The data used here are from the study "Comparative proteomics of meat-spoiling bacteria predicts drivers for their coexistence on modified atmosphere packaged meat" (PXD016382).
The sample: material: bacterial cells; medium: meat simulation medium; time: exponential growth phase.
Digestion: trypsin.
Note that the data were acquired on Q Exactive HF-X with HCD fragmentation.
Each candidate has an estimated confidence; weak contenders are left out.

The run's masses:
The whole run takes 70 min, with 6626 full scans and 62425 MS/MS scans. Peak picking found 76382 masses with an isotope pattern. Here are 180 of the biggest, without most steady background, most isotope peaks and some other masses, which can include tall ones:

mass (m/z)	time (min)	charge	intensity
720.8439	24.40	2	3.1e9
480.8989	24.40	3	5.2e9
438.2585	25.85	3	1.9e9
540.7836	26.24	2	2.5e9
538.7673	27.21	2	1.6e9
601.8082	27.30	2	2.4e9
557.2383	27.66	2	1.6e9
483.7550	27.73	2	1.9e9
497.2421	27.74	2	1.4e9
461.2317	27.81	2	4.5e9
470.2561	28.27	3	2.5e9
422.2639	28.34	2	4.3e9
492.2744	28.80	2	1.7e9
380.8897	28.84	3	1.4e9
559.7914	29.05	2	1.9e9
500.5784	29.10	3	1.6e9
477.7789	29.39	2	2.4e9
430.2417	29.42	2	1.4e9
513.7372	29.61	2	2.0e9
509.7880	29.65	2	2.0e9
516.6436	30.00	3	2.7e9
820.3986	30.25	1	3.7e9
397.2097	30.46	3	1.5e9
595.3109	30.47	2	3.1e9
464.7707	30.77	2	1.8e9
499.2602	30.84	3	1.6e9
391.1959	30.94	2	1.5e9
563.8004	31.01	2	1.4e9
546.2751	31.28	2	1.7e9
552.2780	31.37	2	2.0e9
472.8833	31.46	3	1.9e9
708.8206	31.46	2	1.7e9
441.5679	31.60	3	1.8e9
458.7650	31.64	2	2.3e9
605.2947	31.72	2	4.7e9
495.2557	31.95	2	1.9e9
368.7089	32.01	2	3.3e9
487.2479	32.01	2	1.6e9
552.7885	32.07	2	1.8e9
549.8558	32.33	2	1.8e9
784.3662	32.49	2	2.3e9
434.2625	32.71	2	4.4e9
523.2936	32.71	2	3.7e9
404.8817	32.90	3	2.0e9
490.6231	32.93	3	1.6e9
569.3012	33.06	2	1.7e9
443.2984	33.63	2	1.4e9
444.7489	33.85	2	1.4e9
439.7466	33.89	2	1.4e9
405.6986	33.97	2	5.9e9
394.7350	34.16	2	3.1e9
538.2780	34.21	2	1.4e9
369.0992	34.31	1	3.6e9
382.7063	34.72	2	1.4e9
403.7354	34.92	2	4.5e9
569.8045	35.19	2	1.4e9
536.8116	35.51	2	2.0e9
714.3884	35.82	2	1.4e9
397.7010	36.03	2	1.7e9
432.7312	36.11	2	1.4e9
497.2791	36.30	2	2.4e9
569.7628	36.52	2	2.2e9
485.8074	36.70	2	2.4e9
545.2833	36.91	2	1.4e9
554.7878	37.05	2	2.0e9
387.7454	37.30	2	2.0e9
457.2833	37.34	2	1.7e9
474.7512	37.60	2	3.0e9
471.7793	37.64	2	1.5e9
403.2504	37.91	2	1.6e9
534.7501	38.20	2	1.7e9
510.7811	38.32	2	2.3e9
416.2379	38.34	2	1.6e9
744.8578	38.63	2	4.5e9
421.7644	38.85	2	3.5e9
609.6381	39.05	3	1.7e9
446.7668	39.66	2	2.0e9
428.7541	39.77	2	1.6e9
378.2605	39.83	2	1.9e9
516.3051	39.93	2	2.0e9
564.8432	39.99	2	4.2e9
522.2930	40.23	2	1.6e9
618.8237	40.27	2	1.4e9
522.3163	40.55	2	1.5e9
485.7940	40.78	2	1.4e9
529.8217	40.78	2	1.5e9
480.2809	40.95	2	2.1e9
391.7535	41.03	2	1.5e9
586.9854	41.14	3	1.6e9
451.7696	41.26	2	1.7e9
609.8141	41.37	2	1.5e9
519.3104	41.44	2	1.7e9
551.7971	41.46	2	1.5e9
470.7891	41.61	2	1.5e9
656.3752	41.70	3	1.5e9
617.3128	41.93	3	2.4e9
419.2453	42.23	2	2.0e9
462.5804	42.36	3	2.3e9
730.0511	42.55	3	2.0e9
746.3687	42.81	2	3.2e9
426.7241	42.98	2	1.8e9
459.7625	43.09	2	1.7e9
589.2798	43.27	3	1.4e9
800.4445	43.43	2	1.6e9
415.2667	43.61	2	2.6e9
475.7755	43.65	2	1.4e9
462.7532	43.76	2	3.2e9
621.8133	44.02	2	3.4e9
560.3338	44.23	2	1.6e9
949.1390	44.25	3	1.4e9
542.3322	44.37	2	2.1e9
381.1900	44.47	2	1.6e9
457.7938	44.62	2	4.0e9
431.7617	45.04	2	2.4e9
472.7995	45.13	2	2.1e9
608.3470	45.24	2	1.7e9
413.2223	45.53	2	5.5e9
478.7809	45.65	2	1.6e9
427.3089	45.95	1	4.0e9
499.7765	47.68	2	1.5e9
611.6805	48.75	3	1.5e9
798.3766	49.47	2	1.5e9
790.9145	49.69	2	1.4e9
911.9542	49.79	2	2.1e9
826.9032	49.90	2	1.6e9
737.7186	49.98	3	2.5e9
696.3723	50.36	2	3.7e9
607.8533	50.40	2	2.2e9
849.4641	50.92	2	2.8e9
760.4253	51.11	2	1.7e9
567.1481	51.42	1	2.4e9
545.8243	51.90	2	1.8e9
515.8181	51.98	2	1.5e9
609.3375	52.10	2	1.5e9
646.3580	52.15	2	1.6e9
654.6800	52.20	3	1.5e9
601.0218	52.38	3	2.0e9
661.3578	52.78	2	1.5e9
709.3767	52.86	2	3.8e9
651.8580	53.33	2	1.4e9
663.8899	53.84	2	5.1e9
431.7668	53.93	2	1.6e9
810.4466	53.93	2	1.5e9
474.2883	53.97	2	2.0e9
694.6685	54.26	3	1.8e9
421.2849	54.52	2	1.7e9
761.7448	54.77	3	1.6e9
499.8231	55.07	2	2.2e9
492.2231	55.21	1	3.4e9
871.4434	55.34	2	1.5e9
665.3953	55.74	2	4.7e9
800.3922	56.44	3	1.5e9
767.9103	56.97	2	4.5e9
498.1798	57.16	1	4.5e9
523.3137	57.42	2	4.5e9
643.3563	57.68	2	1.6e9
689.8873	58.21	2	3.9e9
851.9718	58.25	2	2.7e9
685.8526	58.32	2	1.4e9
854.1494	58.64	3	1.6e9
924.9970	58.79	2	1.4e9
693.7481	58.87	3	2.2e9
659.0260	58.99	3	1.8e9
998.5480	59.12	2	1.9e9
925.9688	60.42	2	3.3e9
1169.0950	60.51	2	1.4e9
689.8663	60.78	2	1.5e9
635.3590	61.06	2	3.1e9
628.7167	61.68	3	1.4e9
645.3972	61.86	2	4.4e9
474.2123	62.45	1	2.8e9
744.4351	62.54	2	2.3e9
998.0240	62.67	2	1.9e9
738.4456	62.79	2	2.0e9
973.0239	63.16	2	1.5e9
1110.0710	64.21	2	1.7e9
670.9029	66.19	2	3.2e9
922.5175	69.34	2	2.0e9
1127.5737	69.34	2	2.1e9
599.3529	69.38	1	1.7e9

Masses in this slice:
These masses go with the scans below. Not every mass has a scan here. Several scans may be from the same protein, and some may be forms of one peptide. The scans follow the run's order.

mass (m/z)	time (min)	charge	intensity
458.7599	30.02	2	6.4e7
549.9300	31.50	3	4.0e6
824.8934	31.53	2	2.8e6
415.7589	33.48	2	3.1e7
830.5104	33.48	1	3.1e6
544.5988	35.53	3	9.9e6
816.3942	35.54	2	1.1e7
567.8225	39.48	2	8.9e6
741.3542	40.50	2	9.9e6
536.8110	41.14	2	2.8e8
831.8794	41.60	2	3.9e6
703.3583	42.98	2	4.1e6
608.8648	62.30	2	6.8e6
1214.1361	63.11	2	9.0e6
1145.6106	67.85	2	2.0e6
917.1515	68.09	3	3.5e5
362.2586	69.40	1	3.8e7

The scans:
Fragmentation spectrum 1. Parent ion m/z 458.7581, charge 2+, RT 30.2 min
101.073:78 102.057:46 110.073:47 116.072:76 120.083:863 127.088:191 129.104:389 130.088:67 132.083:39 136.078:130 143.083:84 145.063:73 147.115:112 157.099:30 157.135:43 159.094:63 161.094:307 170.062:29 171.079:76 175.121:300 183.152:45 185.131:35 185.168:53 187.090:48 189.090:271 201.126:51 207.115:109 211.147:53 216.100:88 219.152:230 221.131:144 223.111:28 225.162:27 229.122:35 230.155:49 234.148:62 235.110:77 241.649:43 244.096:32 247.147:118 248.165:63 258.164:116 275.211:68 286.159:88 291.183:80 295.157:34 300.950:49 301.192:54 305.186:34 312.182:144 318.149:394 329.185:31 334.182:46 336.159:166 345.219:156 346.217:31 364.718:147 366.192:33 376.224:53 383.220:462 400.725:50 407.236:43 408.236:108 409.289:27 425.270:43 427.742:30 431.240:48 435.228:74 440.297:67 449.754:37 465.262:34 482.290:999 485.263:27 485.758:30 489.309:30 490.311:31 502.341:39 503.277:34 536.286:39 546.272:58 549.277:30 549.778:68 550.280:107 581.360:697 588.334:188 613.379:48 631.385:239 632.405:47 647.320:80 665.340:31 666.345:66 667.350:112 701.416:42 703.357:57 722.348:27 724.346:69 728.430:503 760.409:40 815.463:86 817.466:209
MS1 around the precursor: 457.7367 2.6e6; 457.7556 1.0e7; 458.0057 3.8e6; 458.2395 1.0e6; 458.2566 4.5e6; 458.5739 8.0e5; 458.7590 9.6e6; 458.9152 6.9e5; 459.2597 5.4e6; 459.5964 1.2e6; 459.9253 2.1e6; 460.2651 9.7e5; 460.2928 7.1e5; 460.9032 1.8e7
Matched peaks:
mz,ion
175.12,y1
312.18,y2
383.22,y3
482.29,y4
241.65,y4^2
581.36,y5
291.18,y5^2
728.43,y6
364.72,y6^2
815.46,y7
408.24,y7^2
189.09,b2
336.16,b3
435.23,b4
295.16,y2-NH3
366.19,y3-NH3
465.26,y4-NH3
171.08,b2-H2O
318.15,b3-H2O
161.09,a2
407.24,a4
449.75,p-H2O^2
207.12,internal SF-CO
219.15,internal FV-CO
235.11,internal SF
247.15,internal FV
334.18,internal SFV
346.22,internal FVV
110.07,imm. H
120.08,imm. F
Sequences that fit:
* TSFVVAHR, 99%
Protein: ABC transporter ATP-binding protein (RAK27_01380, A0AAW9JUH4)

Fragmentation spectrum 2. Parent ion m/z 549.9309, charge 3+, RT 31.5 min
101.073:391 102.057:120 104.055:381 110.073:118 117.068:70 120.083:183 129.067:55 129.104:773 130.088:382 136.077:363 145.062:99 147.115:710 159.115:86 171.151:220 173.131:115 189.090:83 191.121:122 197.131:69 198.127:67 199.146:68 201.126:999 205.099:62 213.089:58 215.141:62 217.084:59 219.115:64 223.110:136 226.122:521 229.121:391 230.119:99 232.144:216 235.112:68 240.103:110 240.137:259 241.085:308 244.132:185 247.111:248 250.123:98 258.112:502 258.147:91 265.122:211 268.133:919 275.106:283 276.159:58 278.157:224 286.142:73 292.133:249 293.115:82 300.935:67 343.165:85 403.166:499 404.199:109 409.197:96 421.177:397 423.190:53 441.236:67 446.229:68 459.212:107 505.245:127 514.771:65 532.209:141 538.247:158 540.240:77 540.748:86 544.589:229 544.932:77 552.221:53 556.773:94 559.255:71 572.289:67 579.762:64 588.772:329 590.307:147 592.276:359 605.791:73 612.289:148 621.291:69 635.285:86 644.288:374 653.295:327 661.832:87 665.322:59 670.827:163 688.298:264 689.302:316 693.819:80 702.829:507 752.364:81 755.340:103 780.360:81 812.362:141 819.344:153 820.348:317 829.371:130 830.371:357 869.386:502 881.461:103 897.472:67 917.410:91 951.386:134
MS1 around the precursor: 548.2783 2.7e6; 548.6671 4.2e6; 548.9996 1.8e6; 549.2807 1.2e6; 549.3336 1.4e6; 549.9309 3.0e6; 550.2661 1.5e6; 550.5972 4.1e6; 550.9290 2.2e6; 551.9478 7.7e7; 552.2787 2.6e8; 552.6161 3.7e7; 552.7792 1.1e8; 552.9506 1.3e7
Matched peaks:
mz,ion
147.12,y1
276.16,y2
665.32,y5
780.36,y6
917.41,y7
459.21,y7^2
538.25,y9^2
588.77,y10^2
653.30,y11^2
702.83,y12^2
752.36,y13^2
145.06,b2
244.13,b3
129.10,y1-H2O
130.09,y1-NH3
258.15,y2-H2O
556.77,y10-CH4SO^2
579.76,y10-H2O^2
621.29,y11-CH4SO^2
644.29,y11-H2O^2
670.83,y12-CH4SO^2
693.82,y12-H2O^2
226.12,b3-H2O
117.07,a2
102.06,imm. E
104.06,imm. M
110.07,imm. H
Sequences that fit:
* GSVVETGTHDELM(+15.99)EK, 99%
Protein: ABC transporter ATP-binding protein (RAK27_01380, A0AAW9JUH4)
Probably mixed in: DLGGYSTGDGR [z=2] - b2 229.12, y2 232.14, b3 286.14, b4 343.17, y5 505.25, y6 592.28, y7 755.34, y8 812.36, y9 869.39

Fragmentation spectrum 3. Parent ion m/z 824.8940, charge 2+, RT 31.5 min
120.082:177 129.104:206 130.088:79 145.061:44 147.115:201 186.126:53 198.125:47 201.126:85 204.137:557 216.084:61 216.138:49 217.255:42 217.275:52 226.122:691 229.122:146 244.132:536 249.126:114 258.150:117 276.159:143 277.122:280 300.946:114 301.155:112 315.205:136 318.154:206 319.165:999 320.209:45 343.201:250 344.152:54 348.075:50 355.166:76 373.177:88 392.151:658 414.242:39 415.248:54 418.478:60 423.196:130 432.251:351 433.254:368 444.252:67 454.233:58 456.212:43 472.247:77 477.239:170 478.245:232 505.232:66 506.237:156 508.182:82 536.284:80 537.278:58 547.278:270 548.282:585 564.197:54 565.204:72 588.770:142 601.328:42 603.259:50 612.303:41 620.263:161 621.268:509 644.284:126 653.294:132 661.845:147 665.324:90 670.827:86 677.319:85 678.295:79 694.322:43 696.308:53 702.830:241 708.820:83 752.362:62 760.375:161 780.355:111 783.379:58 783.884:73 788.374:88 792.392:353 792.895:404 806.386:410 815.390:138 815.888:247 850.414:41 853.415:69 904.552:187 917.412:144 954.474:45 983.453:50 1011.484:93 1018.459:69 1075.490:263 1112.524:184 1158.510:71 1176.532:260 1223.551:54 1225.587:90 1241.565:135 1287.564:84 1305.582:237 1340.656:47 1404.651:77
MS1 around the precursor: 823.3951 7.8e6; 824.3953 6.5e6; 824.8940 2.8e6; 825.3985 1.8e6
Matched peaks:
mz,ion
147.12,y1
276.16,y2
423.20,y3
536.28,y4
665.32,y5
780.36,y6
917.41,y7
1018.46,y8
1075.49,y9
1176.53,y10
588.77,y10^2
1305.58,y11
653.29,y11^2
1404.65,y12
702.83,y12^2
752.36,y13^2
145.06,b2
244.13,b3
343.20,b4
472.25,b5
983.45,b10
1225.59,b12
129.10,y1-H2O
130.09,y1-NH3
258.15,y2-H2O
601.33,y5-CH4SO
853.42,y7-CH4SO
1011.48,y9-CH4SO
1158.51,y10-H2O
1287.56,y11-H2O
644.28,y11-H2O^2
1340.66,y12-CH4SO
670.83,y12-CH4SO^2
694.32,y12-NH3^2
226.12,b3-H2O
454.23,b5-H2O
612.30,b7-H2O
850.41,b9-H2O
216.14,a3
315.21,a4
444.25,a5
792.39,p-CH4SO^2
815.39,p-H2O^2
815.89,p-NH3^2
792.90,p-CH4SO^2 isotope
Sequences that fit:
* GSVVETGTHDELM(+15.99)EK with an M+1 precursor, 99%
Protein: ABC transporter ATP-binding protein (RAK27_01380, A0AAW9JUH4)

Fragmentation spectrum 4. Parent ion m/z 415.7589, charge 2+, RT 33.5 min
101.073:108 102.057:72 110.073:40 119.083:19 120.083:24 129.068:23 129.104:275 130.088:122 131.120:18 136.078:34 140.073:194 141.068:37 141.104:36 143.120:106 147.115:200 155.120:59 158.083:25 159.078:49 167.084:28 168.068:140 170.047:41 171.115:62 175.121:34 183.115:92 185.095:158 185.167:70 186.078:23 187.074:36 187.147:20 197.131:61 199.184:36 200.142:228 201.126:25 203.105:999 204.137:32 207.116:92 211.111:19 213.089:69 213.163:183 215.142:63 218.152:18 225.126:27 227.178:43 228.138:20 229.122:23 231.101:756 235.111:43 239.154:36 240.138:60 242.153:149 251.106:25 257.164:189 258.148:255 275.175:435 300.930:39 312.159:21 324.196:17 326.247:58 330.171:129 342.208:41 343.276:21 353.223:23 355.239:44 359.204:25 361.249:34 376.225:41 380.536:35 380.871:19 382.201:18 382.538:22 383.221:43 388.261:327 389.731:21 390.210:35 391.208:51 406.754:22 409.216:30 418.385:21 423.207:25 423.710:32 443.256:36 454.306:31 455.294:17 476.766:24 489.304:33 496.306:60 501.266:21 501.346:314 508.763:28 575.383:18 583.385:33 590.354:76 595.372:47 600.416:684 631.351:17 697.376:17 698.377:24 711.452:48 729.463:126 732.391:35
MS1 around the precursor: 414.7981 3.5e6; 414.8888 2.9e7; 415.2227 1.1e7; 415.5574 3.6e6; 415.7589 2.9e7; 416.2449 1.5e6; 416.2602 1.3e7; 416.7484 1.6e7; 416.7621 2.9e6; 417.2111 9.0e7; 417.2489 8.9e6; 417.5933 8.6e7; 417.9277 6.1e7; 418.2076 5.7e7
Matched peaks:
mz,ion
147.12,y1
275.18,y2
388.26,y3
501.35,y4
600.42,y5
729.46,y6
231.10,b2
330.17,b3
443.26,b4
129.10,y1-H2O
130.09,y1-NH3
257.16,y2-H2O
258.15,y2-NH3
583.39,y5-NH3
711.45,y6-H2O
213.09,b2-H2O
312.16,b3-H2O
203.11,a2
406.75,p-H2O^2
185.17,internal VL-CO
199.18,internal LI-CO
201.13,internal EV-CO
211.11,internal EV-H2O
213.16,internal VL
227.18,internal LI
229.12,internal EV
242.15,internal IQ
324.20,internal EVL-H2O
326.25,internal VLI
342.21,internal EVL
355.24,internal LIQ
454.31,internal VLIQ
455.29,internal EVLI
101.07,imm. Q
102.06,imm. E
Sequences that fit:
* TEVLIQK, 99%
Protein: ABC transporter ATP-binding protein (RAK27_01380, A0AAW9JUH4)

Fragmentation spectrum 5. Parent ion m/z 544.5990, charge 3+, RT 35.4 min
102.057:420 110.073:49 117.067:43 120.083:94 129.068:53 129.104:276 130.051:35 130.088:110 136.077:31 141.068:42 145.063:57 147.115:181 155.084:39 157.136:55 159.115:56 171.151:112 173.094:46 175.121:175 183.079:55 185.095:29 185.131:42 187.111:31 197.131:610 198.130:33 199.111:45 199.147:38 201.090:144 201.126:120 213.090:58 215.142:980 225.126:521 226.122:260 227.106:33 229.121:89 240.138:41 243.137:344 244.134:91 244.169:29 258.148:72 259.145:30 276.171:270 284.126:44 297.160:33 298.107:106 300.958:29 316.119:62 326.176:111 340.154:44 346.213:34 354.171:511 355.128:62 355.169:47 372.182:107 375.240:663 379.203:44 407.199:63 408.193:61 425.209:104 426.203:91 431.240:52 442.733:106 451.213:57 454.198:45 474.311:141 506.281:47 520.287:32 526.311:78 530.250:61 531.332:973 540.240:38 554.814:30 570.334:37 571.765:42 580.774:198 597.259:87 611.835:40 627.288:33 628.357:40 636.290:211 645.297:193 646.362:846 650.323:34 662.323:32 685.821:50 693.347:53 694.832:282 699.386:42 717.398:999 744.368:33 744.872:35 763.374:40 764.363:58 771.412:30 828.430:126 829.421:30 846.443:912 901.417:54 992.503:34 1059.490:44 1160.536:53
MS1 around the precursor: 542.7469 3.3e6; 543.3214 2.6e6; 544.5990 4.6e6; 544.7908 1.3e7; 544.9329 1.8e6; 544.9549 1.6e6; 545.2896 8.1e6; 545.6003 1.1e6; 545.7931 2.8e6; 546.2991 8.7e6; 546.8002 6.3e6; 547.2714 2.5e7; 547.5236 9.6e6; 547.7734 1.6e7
Compared with scan 2, this peptide measures about 16.00 Da lighter. The peaks in common include that scan's b2, b3 and y1. Shifted by that mass, divided by the ion's charge: scan 2's y6 to 764.36, y7 to 901.42, y7^2 to 451.21, y9^2 to 530.25, y10^2 to 580.77.
Matched peaks:
mz,ion
147.12,y1
407.20,y3
520.29,y4
764.36,y6
901.42,y7
451.21,y7^2
1059.49,y9
530.25,y9^2
1160.54,y10
580.77,y10^2
645.30,y11^2
694.83,y12^2
744.37,y13^2
145.06,b2
244.13,b3
129.10,y1-H2O
130.09,y1-NH3
258.15,y2-H2O
571.77,y10-H2O^2
636.29,y11-H2O^2
685.82,y12-H2O^2
226.12,b3-H2O
117.07,a2
102.06,imm. E
110.07,imm. H
744.87,y13^2 isotope
Sequences that fit:
* GSVVETGTHDELMEK, 99%
Protein: ABC transporter ATP-binding protein (RAK27_01380, A0AAW9JUH4)
Probably mixed in: ELEADGVVTR [z=2] - y1 175.12, b2 243.14, y2 276.17, b3 372.18, y3 375.24, y4 474.31, y5 531.33, y6 646.36, y7 717.40, y8 846.44

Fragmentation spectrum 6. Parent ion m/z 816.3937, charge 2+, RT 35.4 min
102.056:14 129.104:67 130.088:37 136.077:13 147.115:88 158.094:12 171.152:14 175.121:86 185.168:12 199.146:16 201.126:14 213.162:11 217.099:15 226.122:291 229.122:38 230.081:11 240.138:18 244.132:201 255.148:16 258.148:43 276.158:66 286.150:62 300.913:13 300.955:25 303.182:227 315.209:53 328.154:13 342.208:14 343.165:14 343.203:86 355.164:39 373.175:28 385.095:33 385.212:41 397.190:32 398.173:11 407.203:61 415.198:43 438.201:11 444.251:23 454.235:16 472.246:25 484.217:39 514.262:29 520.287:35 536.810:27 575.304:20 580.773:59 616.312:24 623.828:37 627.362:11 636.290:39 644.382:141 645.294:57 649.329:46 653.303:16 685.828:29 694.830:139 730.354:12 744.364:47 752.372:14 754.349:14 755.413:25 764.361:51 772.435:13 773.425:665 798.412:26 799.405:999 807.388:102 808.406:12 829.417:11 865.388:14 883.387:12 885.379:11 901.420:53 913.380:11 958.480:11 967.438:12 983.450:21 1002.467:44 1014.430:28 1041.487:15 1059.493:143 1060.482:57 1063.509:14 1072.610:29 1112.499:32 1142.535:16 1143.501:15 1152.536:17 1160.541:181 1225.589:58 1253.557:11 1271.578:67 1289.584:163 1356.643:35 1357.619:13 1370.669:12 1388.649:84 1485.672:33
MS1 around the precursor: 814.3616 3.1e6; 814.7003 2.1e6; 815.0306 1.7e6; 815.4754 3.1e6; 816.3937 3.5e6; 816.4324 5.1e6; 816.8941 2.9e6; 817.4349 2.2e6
Same neutral mass as scan 5, at another charge and at about the same time. Recurring here: scan 5's y6, y7, y9, y10, y10^2, y11^2, y12^2 and y13^2.
Matched peaks:
mz,ion
147.12,y1
276.16,y2
407.20,y3
520.29,y4
649.33,y5
764.36,y6
901.42,y7
1002.47,y8
1059.49,y9
1160.54,y10
580.77,y10^2
1289.58,y11
645.29,y11^2
1388.65,y12
694.83,y12^2
744.36,y13^2
244.13,b3
343.20,b4
472.25,b5
983.45,b10
1112.50,b11
1225.59,b12
1356.64,b13
1485.67,b14
129.10,y1-H2O
130.09,y1-NH3
258.15,y2-H2O
1041.49,y9-H2O
1142.54,y10-H2O
1143.50,y10-NH3
1271.58,y11-H2O
636.29,y11-H2O^2
685.83,y12-H2O^2
226.12,b3-H2O
454.24,b5-H2O
315.21,a4
444.25,a5
807.39,p-H2O^2
171.15,internal VV-CO
199.15,internal VV
201.13,internal VE-CO
229.12,internal VE
397.19,internal TGTH
102.06,imm. E
Sequences that fit:
* GSVVETGTHDELMEK, 99%
Protein: ABC transporter ATP-binding protein (RAK27_01380, A0AAW9JUH4)

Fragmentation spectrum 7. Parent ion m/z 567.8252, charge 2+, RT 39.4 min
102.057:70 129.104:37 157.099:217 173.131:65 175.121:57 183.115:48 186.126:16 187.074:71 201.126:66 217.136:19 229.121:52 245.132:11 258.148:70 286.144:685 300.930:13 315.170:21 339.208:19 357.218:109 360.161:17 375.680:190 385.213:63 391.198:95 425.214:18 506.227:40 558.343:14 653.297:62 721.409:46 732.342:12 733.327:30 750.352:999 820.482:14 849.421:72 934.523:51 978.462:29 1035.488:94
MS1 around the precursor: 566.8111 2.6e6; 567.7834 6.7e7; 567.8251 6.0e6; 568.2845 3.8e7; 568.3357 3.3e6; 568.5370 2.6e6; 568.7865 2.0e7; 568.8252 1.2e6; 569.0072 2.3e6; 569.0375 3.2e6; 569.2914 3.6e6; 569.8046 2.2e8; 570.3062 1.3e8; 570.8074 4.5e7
Matched peaks:
mz,ion
175.12,y1
558.34,y5
721.41,y6
820.48,y7
934.52,y8
201.13,b2
315.17,b3
183.12,b2-H2O
173.13,a2
Sequences that fit:
* TVNVYVQGVR, 90%
Protein: Asp23/Gls24 family envelope stress response protein (RAK27_17200, A0AAW9K868)

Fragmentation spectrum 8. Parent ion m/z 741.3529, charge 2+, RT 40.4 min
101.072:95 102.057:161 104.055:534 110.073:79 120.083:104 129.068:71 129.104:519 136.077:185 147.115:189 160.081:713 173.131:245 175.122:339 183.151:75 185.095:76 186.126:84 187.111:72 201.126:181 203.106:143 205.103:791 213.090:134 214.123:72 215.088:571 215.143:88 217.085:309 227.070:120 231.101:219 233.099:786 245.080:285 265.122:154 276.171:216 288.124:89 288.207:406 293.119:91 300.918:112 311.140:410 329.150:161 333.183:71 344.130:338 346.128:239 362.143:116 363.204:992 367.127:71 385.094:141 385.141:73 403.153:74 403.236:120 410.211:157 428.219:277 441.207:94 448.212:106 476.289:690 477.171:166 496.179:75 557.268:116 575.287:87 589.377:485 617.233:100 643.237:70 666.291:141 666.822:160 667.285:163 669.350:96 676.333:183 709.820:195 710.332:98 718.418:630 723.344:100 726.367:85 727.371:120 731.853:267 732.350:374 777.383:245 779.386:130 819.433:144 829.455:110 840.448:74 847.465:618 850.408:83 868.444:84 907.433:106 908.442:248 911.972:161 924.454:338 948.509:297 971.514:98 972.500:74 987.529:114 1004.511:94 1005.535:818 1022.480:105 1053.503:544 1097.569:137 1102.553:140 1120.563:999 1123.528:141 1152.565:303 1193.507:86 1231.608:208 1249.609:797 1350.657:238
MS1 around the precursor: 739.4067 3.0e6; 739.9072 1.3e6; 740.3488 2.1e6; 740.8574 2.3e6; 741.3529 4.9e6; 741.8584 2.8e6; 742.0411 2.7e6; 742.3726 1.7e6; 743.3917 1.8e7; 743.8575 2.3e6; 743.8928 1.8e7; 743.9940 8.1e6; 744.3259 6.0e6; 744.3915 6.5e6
Matched peaks:
mz,ion
175.12,y1
276.17,y2
363.20,y3
476.29,y4
589.38,y5
718.42,y6
847.47,y7
948.51,y8
1005.54,y9
1120.56,y10
1249.61,y11
1350.66,y12
233.10,b2
362.14,b3
477.17,b4
829.46,y7-H2O
987.53,y9-H2O
1102.55,y10-H2O
1231.61,y11-H2O
666.82,y12-H2O^2
215.09,b2-H2O
344.13,b3-H2O
617.23,b6-H2O
205.10,a2
732.35,p-H2O^2
173.13,internal IS-CO
201.13,internal IS
203.11,internal TE-CO
213.09,internal TE-H2O
217.09,internal ED-CO
227.07,internal ED-H2O
231.10,internal TE
245.08,internal ED
288.12,internal GTE
346.13,internal TED
403.15,internal TEDG
102.06,imm. E
104.06,imm. M
Sequences that fit:
* MTEDGTEEIISTR, 99%
Protein: Global transcriptional regulator Spx (spxA, A0AAW9JV95)

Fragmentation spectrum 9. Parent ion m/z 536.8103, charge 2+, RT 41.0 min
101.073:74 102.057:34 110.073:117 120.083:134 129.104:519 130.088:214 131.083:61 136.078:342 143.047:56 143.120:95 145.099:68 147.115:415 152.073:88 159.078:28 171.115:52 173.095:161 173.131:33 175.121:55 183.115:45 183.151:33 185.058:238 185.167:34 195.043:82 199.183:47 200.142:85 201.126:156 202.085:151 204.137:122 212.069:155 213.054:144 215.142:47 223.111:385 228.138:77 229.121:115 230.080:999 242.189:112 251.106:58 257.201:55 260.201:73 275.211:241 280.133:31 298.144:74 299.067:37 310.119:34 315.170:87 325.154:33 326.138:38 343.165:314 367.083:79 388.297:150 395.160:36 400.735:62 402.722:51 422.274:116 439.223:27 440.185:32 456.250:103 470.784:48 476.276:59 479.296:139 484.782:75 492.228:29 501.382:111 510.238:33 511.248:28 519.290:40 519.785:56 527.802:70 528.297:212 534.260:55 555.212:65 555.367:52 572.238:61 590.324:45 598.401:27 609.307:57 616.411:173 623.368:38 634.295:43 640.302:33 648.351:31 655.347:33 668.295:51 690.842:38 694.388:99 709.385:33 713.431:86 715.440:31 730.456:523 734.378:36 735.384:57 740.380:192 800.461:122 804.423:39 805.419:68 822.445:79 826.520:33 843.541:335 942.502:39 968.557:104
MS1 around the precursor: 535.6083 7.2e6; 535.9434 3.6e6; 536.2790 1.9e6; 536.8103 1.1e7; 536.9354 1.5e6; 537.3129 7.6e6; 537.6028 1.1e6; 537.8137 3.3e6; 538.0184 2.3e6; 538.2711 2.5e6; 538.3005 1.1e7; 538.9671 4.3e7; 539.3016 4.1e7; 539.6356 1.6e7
Matched peaks:
mz,ion
147.12,y1
275.21,y2
388.30,y3
501.38,y4
616.41,y5
730.46,y6
843.54,y7
422.27,y7^2
479.30,y8^2
230.08,b2
343.17,b3
572.24,b5
129.10,y1-H2O
130.09,y1-NH3
257.20,y2-H2O
598.40,y5-H2O
713.43,y6-NH3
826.52,y7-NH3
470.78,y8-NH3^2
212.07,b2-H2O
213.05,b2-NH3
325.15,b3-H2O
326.14,b3-NH3
440.19,b4-NH3
555.21,b5-NH3
668.30,b6-NH3
202.09,a2
315.17,a3
527.80,p-H2O^2
528.30,p-NH3^2
200.14,internal NL-CO
201.13,internal DI-CO
228.14,internal NL
229.12,internal DI
242.19,internal LK
456.25,internal LNDI
Sequences that fit:
* DNLNDILKK, 99%
Protein: Asp23/Gls24 family envelope stress response protein (RAK27_17200, A0AAW9K868)
Probably mixed in: GHDSIVVYSISNEGK [z=3] - y2 204.14, b3 310.12, b5 510.24, y5 534.26, b6 609.31, y7 734.38

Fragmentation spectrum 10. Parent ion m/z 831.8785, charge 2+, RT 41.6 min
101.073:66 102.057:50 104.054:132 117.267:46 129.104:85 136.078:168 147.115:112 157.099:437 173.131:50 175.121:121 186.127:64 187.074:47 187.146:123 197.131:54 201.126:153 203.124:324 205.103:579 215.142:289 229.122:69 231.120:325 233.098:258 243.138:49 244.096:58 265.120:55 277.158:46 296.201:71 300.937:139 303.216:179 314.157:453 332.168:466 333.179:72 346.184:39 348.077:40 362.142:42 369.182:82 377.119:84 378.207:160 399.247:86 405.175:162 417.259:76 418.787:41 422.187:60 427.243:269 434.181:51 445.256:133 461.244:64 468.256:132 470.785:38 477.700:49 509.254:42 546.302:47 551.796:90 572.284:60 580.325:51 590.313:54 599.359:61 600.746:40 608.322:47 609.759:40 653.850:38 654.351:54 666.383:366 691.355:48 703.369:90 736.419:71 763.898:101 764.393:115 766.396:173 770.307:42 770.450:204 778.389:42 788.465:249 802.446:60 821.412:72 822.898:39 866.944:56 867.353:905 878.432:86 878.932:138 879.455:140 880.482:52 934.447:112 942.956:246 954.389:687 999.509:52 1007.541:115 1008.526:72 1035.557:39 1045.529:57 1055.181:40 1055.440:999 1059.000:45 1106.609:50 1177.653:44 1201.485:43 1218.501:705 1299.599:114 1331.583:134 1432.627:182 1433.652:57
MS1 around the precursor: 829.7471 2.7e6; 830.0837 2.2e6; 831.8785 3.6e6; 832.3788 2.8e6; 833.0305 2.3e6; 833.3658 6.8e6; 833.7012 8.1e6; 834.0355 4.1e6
Matched peaks:
mz,ion
175.12,y1
422.19,y3
770.31,y6
867.35,y7
434.18,y7^2
954.39,y8
477.70,y8^2
1055.44,y9
1218.50,y10
609.76,y10^2
1331.58,y11
1432.63,y12
231.12,b2
332.17,b3
445.26,b4
608.32,b5
1201.49,y10-NH3
600.75,y10-H2O^2
314.16,b3-H2O
427.24,b4-H2O
590.31,b5-H2O
691.36,b6-H2O
778.39,b7-H2O
203.12,a2
417.26,a4
580.33,a5
173.13,internal VT-CO
187.15,internal TL-CO
197.13,internal TL-H2O
201.13,internal VT
215.14,internal TL
265.12,internal YT
277.16,internal LY
378.21,internal TLY
104.05,imm. M
136.08,imm. Y
Sequences that fit:
* MVTLYTSPSC(+57.02)TSC(+57.02)R, 99%
Protein: Global transcriptional regulator Spx (spxA, A0AAW9JV95)

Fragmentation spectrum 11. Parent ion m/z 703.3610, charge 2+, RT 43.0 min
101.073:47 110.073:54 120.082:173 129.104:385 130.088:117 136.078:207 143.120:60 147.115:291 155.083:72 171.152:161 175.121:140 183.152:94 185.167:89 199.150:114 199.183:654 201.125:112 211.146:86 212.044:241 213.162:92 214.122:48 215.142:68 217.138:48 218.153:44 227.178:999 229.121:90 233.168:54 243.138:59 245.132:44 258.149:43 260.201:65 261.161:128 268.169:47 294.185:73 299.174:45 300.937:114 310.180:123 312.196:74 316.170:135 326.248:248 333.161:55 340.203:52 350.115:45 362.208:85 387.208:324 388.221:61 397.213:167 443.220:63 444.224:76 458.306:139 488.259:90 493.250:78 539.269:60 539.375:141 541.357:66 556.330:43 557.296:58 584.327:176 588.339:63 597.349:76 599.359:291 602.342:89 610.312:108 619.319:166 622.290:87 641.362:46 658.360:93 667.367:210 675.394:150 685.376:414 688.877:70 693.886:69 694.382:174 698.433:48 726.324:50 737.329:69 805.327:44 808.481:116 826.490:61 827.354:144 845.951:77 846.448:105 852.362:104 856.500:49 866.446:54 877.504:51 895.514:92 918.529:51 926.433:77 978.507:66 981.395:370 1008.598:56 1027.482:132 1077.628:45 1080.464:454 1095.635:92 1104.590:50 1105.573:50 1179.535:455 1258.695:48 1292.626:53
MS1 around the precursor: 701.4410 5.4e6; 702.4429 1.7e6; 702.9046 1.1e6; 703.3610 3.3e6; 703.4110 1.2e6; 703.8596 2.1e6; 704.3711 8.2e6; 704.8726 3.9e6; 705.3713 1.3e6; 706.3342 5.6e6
Matched peaks:
mz,ion
147.12,y1
261.16,y2
362.21,y3
493.25,y4
622.29,y5
737.33,y6
981.40,y8
1080.46,y9
1179.54,y10
1292.63,y11
227.18,b2
326.25,b3
129.10,y1-H2O
130.09,y1-NH3
199.18,a2
443.22,internal VVED
Sequences that fit:
* ILVVEDDEMTNK, 99%
Protein: Response regulator transcription factor (RAK27_12860, A0AAW9JSP6)

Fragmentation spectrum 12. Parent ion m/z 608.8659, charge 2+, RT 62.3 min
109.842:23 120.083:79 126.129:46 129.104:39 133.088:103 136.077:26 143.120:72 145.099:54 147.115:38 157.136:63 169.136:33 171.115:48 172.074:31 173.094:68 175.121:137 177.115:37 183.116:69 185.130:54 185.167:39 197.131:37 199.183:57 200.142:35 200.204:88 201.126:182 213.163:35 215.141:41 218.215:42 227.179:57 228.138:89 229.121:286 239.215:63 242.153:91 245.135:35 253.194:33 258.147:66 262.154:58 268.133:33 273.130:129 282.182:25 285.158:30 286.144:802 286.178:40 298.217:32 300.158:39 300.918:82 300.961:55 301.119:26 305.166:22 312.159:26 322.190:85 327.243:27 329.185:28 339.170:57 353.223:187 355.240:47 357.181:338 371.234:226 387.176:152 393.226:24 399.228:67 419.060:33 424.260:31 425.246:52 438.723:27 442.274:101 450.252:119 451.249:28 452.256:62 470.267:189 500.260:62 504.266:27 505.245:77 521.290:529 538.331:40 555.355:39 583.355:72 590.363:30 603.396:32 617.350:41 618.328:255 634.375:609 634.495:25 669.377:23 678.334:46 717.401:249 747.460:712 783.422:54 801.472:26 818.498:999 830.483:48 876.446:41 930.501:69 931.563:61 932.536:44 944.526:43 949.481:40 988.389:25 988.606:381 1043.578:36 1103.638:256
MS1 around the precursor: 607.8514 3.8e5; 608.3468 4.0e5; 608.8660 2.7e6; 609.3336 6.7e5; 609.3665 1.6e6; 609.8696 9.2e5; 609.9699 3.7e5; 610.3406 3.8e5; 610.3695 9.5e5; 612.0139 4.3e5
Matched peaks:
mz,ion
175.12,y1
322.19,y2
450.25,y3
521.29,y4
634.38,y5
747.46,y6
818.50,y7
988.61,y9
1103.64,y10
229.12,b2
286.14,b3
399.23,b4
470.27,b5
583.36,b6
305.17,y2-NH3
504.27,y4-NH3
617.35,y5-NH3
801.47,y7-NH3
268.13,b3-H2O
452.26,b5-H2O
201.13,a2
258.15,a3
371.23,a4
442.27,a5
555.36,a6
143.12,internal GL-CO
157.14,internal LA-CO
171.12,internal GL
185.13,internal LA
199.18,internal LL-CO
227.18,internal LL
242.15,internal GLA
298.22,internal LAL
355.24,internal GLAL
357.18,internal DGLA
120.08,imm. F
Sequences that fit:
* IDGLALLAQFR, 99%
Protein: Response regulator transcription factor (RAK27_12860, A0AAW9JSP6)

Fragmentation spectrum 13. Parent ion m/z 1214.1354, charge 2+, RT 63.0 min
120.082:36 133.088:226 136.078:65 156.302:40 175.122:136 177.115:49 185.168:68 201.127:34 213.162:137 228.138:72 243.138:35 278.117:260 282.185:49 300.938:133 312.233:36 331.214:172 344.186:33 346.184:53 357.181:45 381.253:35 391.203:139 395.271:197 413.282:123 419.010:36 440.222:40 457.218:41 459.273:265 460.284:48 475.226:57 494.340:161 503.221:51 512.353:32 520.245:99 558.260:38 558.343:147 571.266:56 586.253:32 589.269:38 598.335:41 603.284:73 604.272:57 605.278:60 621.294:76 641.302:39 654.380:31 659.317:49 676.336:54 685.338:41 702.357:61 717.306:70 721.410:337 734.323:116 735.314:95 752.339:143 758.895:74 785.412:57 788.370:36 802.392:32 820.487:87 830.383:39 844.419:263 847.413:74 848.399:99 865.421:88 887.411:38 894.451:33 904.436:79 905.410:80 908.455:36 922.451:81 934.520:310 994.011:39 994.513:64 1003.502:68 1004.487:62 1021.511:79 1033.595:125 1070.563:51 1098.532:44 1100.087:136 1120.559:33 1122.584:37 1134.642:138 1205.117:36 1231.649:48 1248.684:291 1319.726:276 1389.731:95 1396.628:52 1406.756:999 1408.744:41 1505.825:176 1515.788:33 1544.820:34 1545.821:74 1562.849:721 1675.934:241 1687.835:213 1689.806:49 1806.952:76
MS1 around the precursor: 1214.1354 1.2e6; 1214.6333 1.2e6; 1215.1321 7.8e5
Compared with scan 7, this peptide measures about 1292.62 Da heavier. Shared peaks include that scan's y1, y5, y6, y7 and y8.
Matched peaks:
mz,ion
175.12,y1
331.21,y3
459.27,y4
558.34,y5
721.41,y6
820.49,y7
934.52,y8
1033.60,y9
1134.64,y10
1248.68,y11
1319.73,y12
1406.76,y13
1505.83,y14
1562.85,y15
1675.93,y16
278.12,b2
391.20,b3
520.25,b4
621.29,b5
752.34,b6
865.42,b7
922.45,b8
1021.51,b9
1231.65,y11-NH3
1389.73,y13-NH3
1544.82,y15-H2O
1545.82,y15-NH3
503.22,b4-NH3
603.28,b5-H2O
604.27,b5-NH3
734.32,b6-H2O
735.31,b6-NH3
847.41,b7-H2O
848.40,b7-NH3
904.44,b8-H2O
905.41,b8-NH3
1003.50,b9-H2O
1004.49,b9-NH3
894.45,a8
1205.12,p-H2O^2
201.13,internal TV
228.14,internal NL
243.14,internal LE
344.19,internal LET
346.18,internal TML
357.18,internal NLE
475.23,internal LETM
136.08,imm. Y
Sequences that fit:
* YNLETMLGVSANTVNVYVQGVR, 98%
Protein: Asp23/Gls24 family envelope stress response protein (RAK27_17200, A0AAW9K868)

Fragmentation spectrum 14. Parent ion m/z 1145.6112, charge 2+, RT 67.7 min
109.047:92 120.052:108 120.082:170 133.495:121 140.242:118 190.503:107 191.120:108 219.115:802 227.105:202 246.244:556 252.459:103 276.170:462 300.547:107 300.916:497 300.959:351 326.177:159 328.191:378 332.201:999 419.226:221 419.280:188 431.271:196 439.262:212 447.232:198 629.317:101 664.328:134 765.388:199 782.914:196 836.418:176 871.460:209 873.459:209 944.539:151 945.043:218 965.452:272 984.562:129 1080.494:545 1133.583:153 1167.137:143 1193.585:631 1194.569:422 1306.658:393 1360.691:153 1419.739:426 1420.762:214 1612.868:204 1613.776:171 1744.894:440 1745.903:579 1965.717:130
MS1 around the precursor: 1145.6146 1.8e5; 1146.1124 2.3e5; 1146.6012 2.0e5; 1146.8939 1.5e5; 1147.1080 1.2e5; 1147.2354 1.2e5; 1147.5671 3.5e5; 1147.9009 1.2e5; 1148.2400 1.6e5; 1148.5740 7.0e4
Matched peaks:
mz,ion
276.17,y2
664.33,y6
765.39,y7
836.42,y8
965.45,y9
1080.49,y10
1193.59,y11
1306.66,y12
1419.74,y13
1744.89,y16
219.12,b2
332.20,b3
431.27,b4
871.46,b8
984.56,b9
191.12,a2
227.11,internal PE
326.18,internal PEV
328.19,internal LVD
439.26,internal PEVL
120.08,imm. F
1745.90,y16 isotope
Sequences that fit:
* AFLVDPEVLILDEATSSVDTR, 99%
Protein: ABC transporter ATP-binding protein (RAK27_01380, A0AAW9JUH4)

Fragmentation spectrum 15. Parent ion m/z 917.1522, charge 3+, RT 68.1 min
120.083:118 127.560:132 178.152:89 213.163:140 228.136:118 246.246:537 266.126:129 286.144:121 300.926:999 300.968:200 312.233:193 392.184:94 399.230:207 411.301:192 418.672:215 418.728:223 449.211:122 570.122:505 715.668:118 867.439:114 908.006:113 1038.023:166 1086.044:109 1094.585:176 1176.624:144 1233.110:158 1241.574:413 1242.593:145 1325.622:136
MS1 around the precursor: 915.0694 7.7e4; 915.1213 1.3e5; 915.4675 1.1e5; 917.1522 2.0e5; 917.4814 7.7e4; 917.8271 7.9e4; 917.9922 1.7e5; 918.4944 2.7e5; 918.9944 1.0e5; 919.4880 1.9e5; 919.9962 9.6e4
Matched peaks: none made
Sequences that fit: unidentified

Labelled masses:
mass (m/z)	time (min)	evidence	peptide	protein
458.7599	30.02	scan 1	TSFVVAHR	ABC transporter ATP-binding protein (A0AAW9JUH4)
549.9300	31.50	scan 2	GSVVETGTHDELM(+15.99)EK	ABC transporter ATP-binding protein (A0AAW9JUH4)
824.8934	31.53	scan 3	GSVVETGTHDELM(+15.99)EK with an M+1 precursor	ABC transporter ATP-binding protein (A0AAW9JUH4)
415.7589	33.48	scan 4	TEVLIQK	ABC transporter ATP-binding protein (A0AAW9JUH4)
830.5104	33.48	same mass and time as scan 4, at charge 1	TEVLIQK	ABC transporter ATP-binding protein (A0AAW9JUH4)
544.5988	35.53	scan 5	GSVVETGTHDELMEK	ABC transporter ATP-binding protein (A0AAW9JUH4)
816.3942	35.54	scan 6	GSVVETGTHDELMEK	ABC transporter ATP-binding protein (A0AAW9JUH4)
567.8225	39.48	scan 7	TVNVYVQGVR	Asp23/Gls24 family envelope stress response protein (A0AAW9K868)
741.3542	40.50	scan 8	MTEDGTEEIISTR	spxA
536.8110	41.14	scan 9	DNLNDILKK	Asp23/Gls24 family envelope stress response protein (A0AAW9K868)
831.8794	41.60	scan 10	MVTLYTSPSC(+57.02)TSC(+57.02)R	spxA
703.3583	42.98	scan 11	ILVVEDDEMTNK	Response regulator transcription factor (A0AAW9JSP6)
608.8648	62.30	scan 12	IDGLALLAQFR	Response regulator transcription factor (A0AAW9JSP6)
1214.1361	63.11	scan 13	YNLETMLGVSANTVNVYVQGVR	Asp23/Gls24 family envelope stress response protein (A0AAW9K868)
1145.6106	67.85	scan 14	AFLVDPEVLILDEATSSVDTR	ABC transporter ATP-binding protein (A0AAW9JUH4)
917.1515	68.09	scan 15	unknown	-
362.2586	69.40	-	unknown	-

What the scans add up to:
- Scans 1, 2, 3, 4, 5, 6 and 14: 4 peptides of ABC transporter ATP-binding protein (RAK27_01380, A0AAW9JUH4). These scans cover residues 540-567, 577-584 and 600-614 of its 632 residues.
- Scans 7, 9 and 13: 3 peptides of Asp23/Gls24 family envelope stress response protein (RAK27_17200, A0AAW9K868). These scans cover residues 44-52 and 95-116 of its 120 residues.
- Scans 8 and 10: 2 peptides of Global transcriptional regulator Spx (spxA, A0AAW9JV95). These scans cover residues 1-14 and 48-60 of its 132 residues.
- Scans 11 and 12: 2 peptides of Response regulator transcription factor (RAK27_12860, A0AAW9JSP6). These scans cover residues 5-16 and 59-69 of its 223 residues.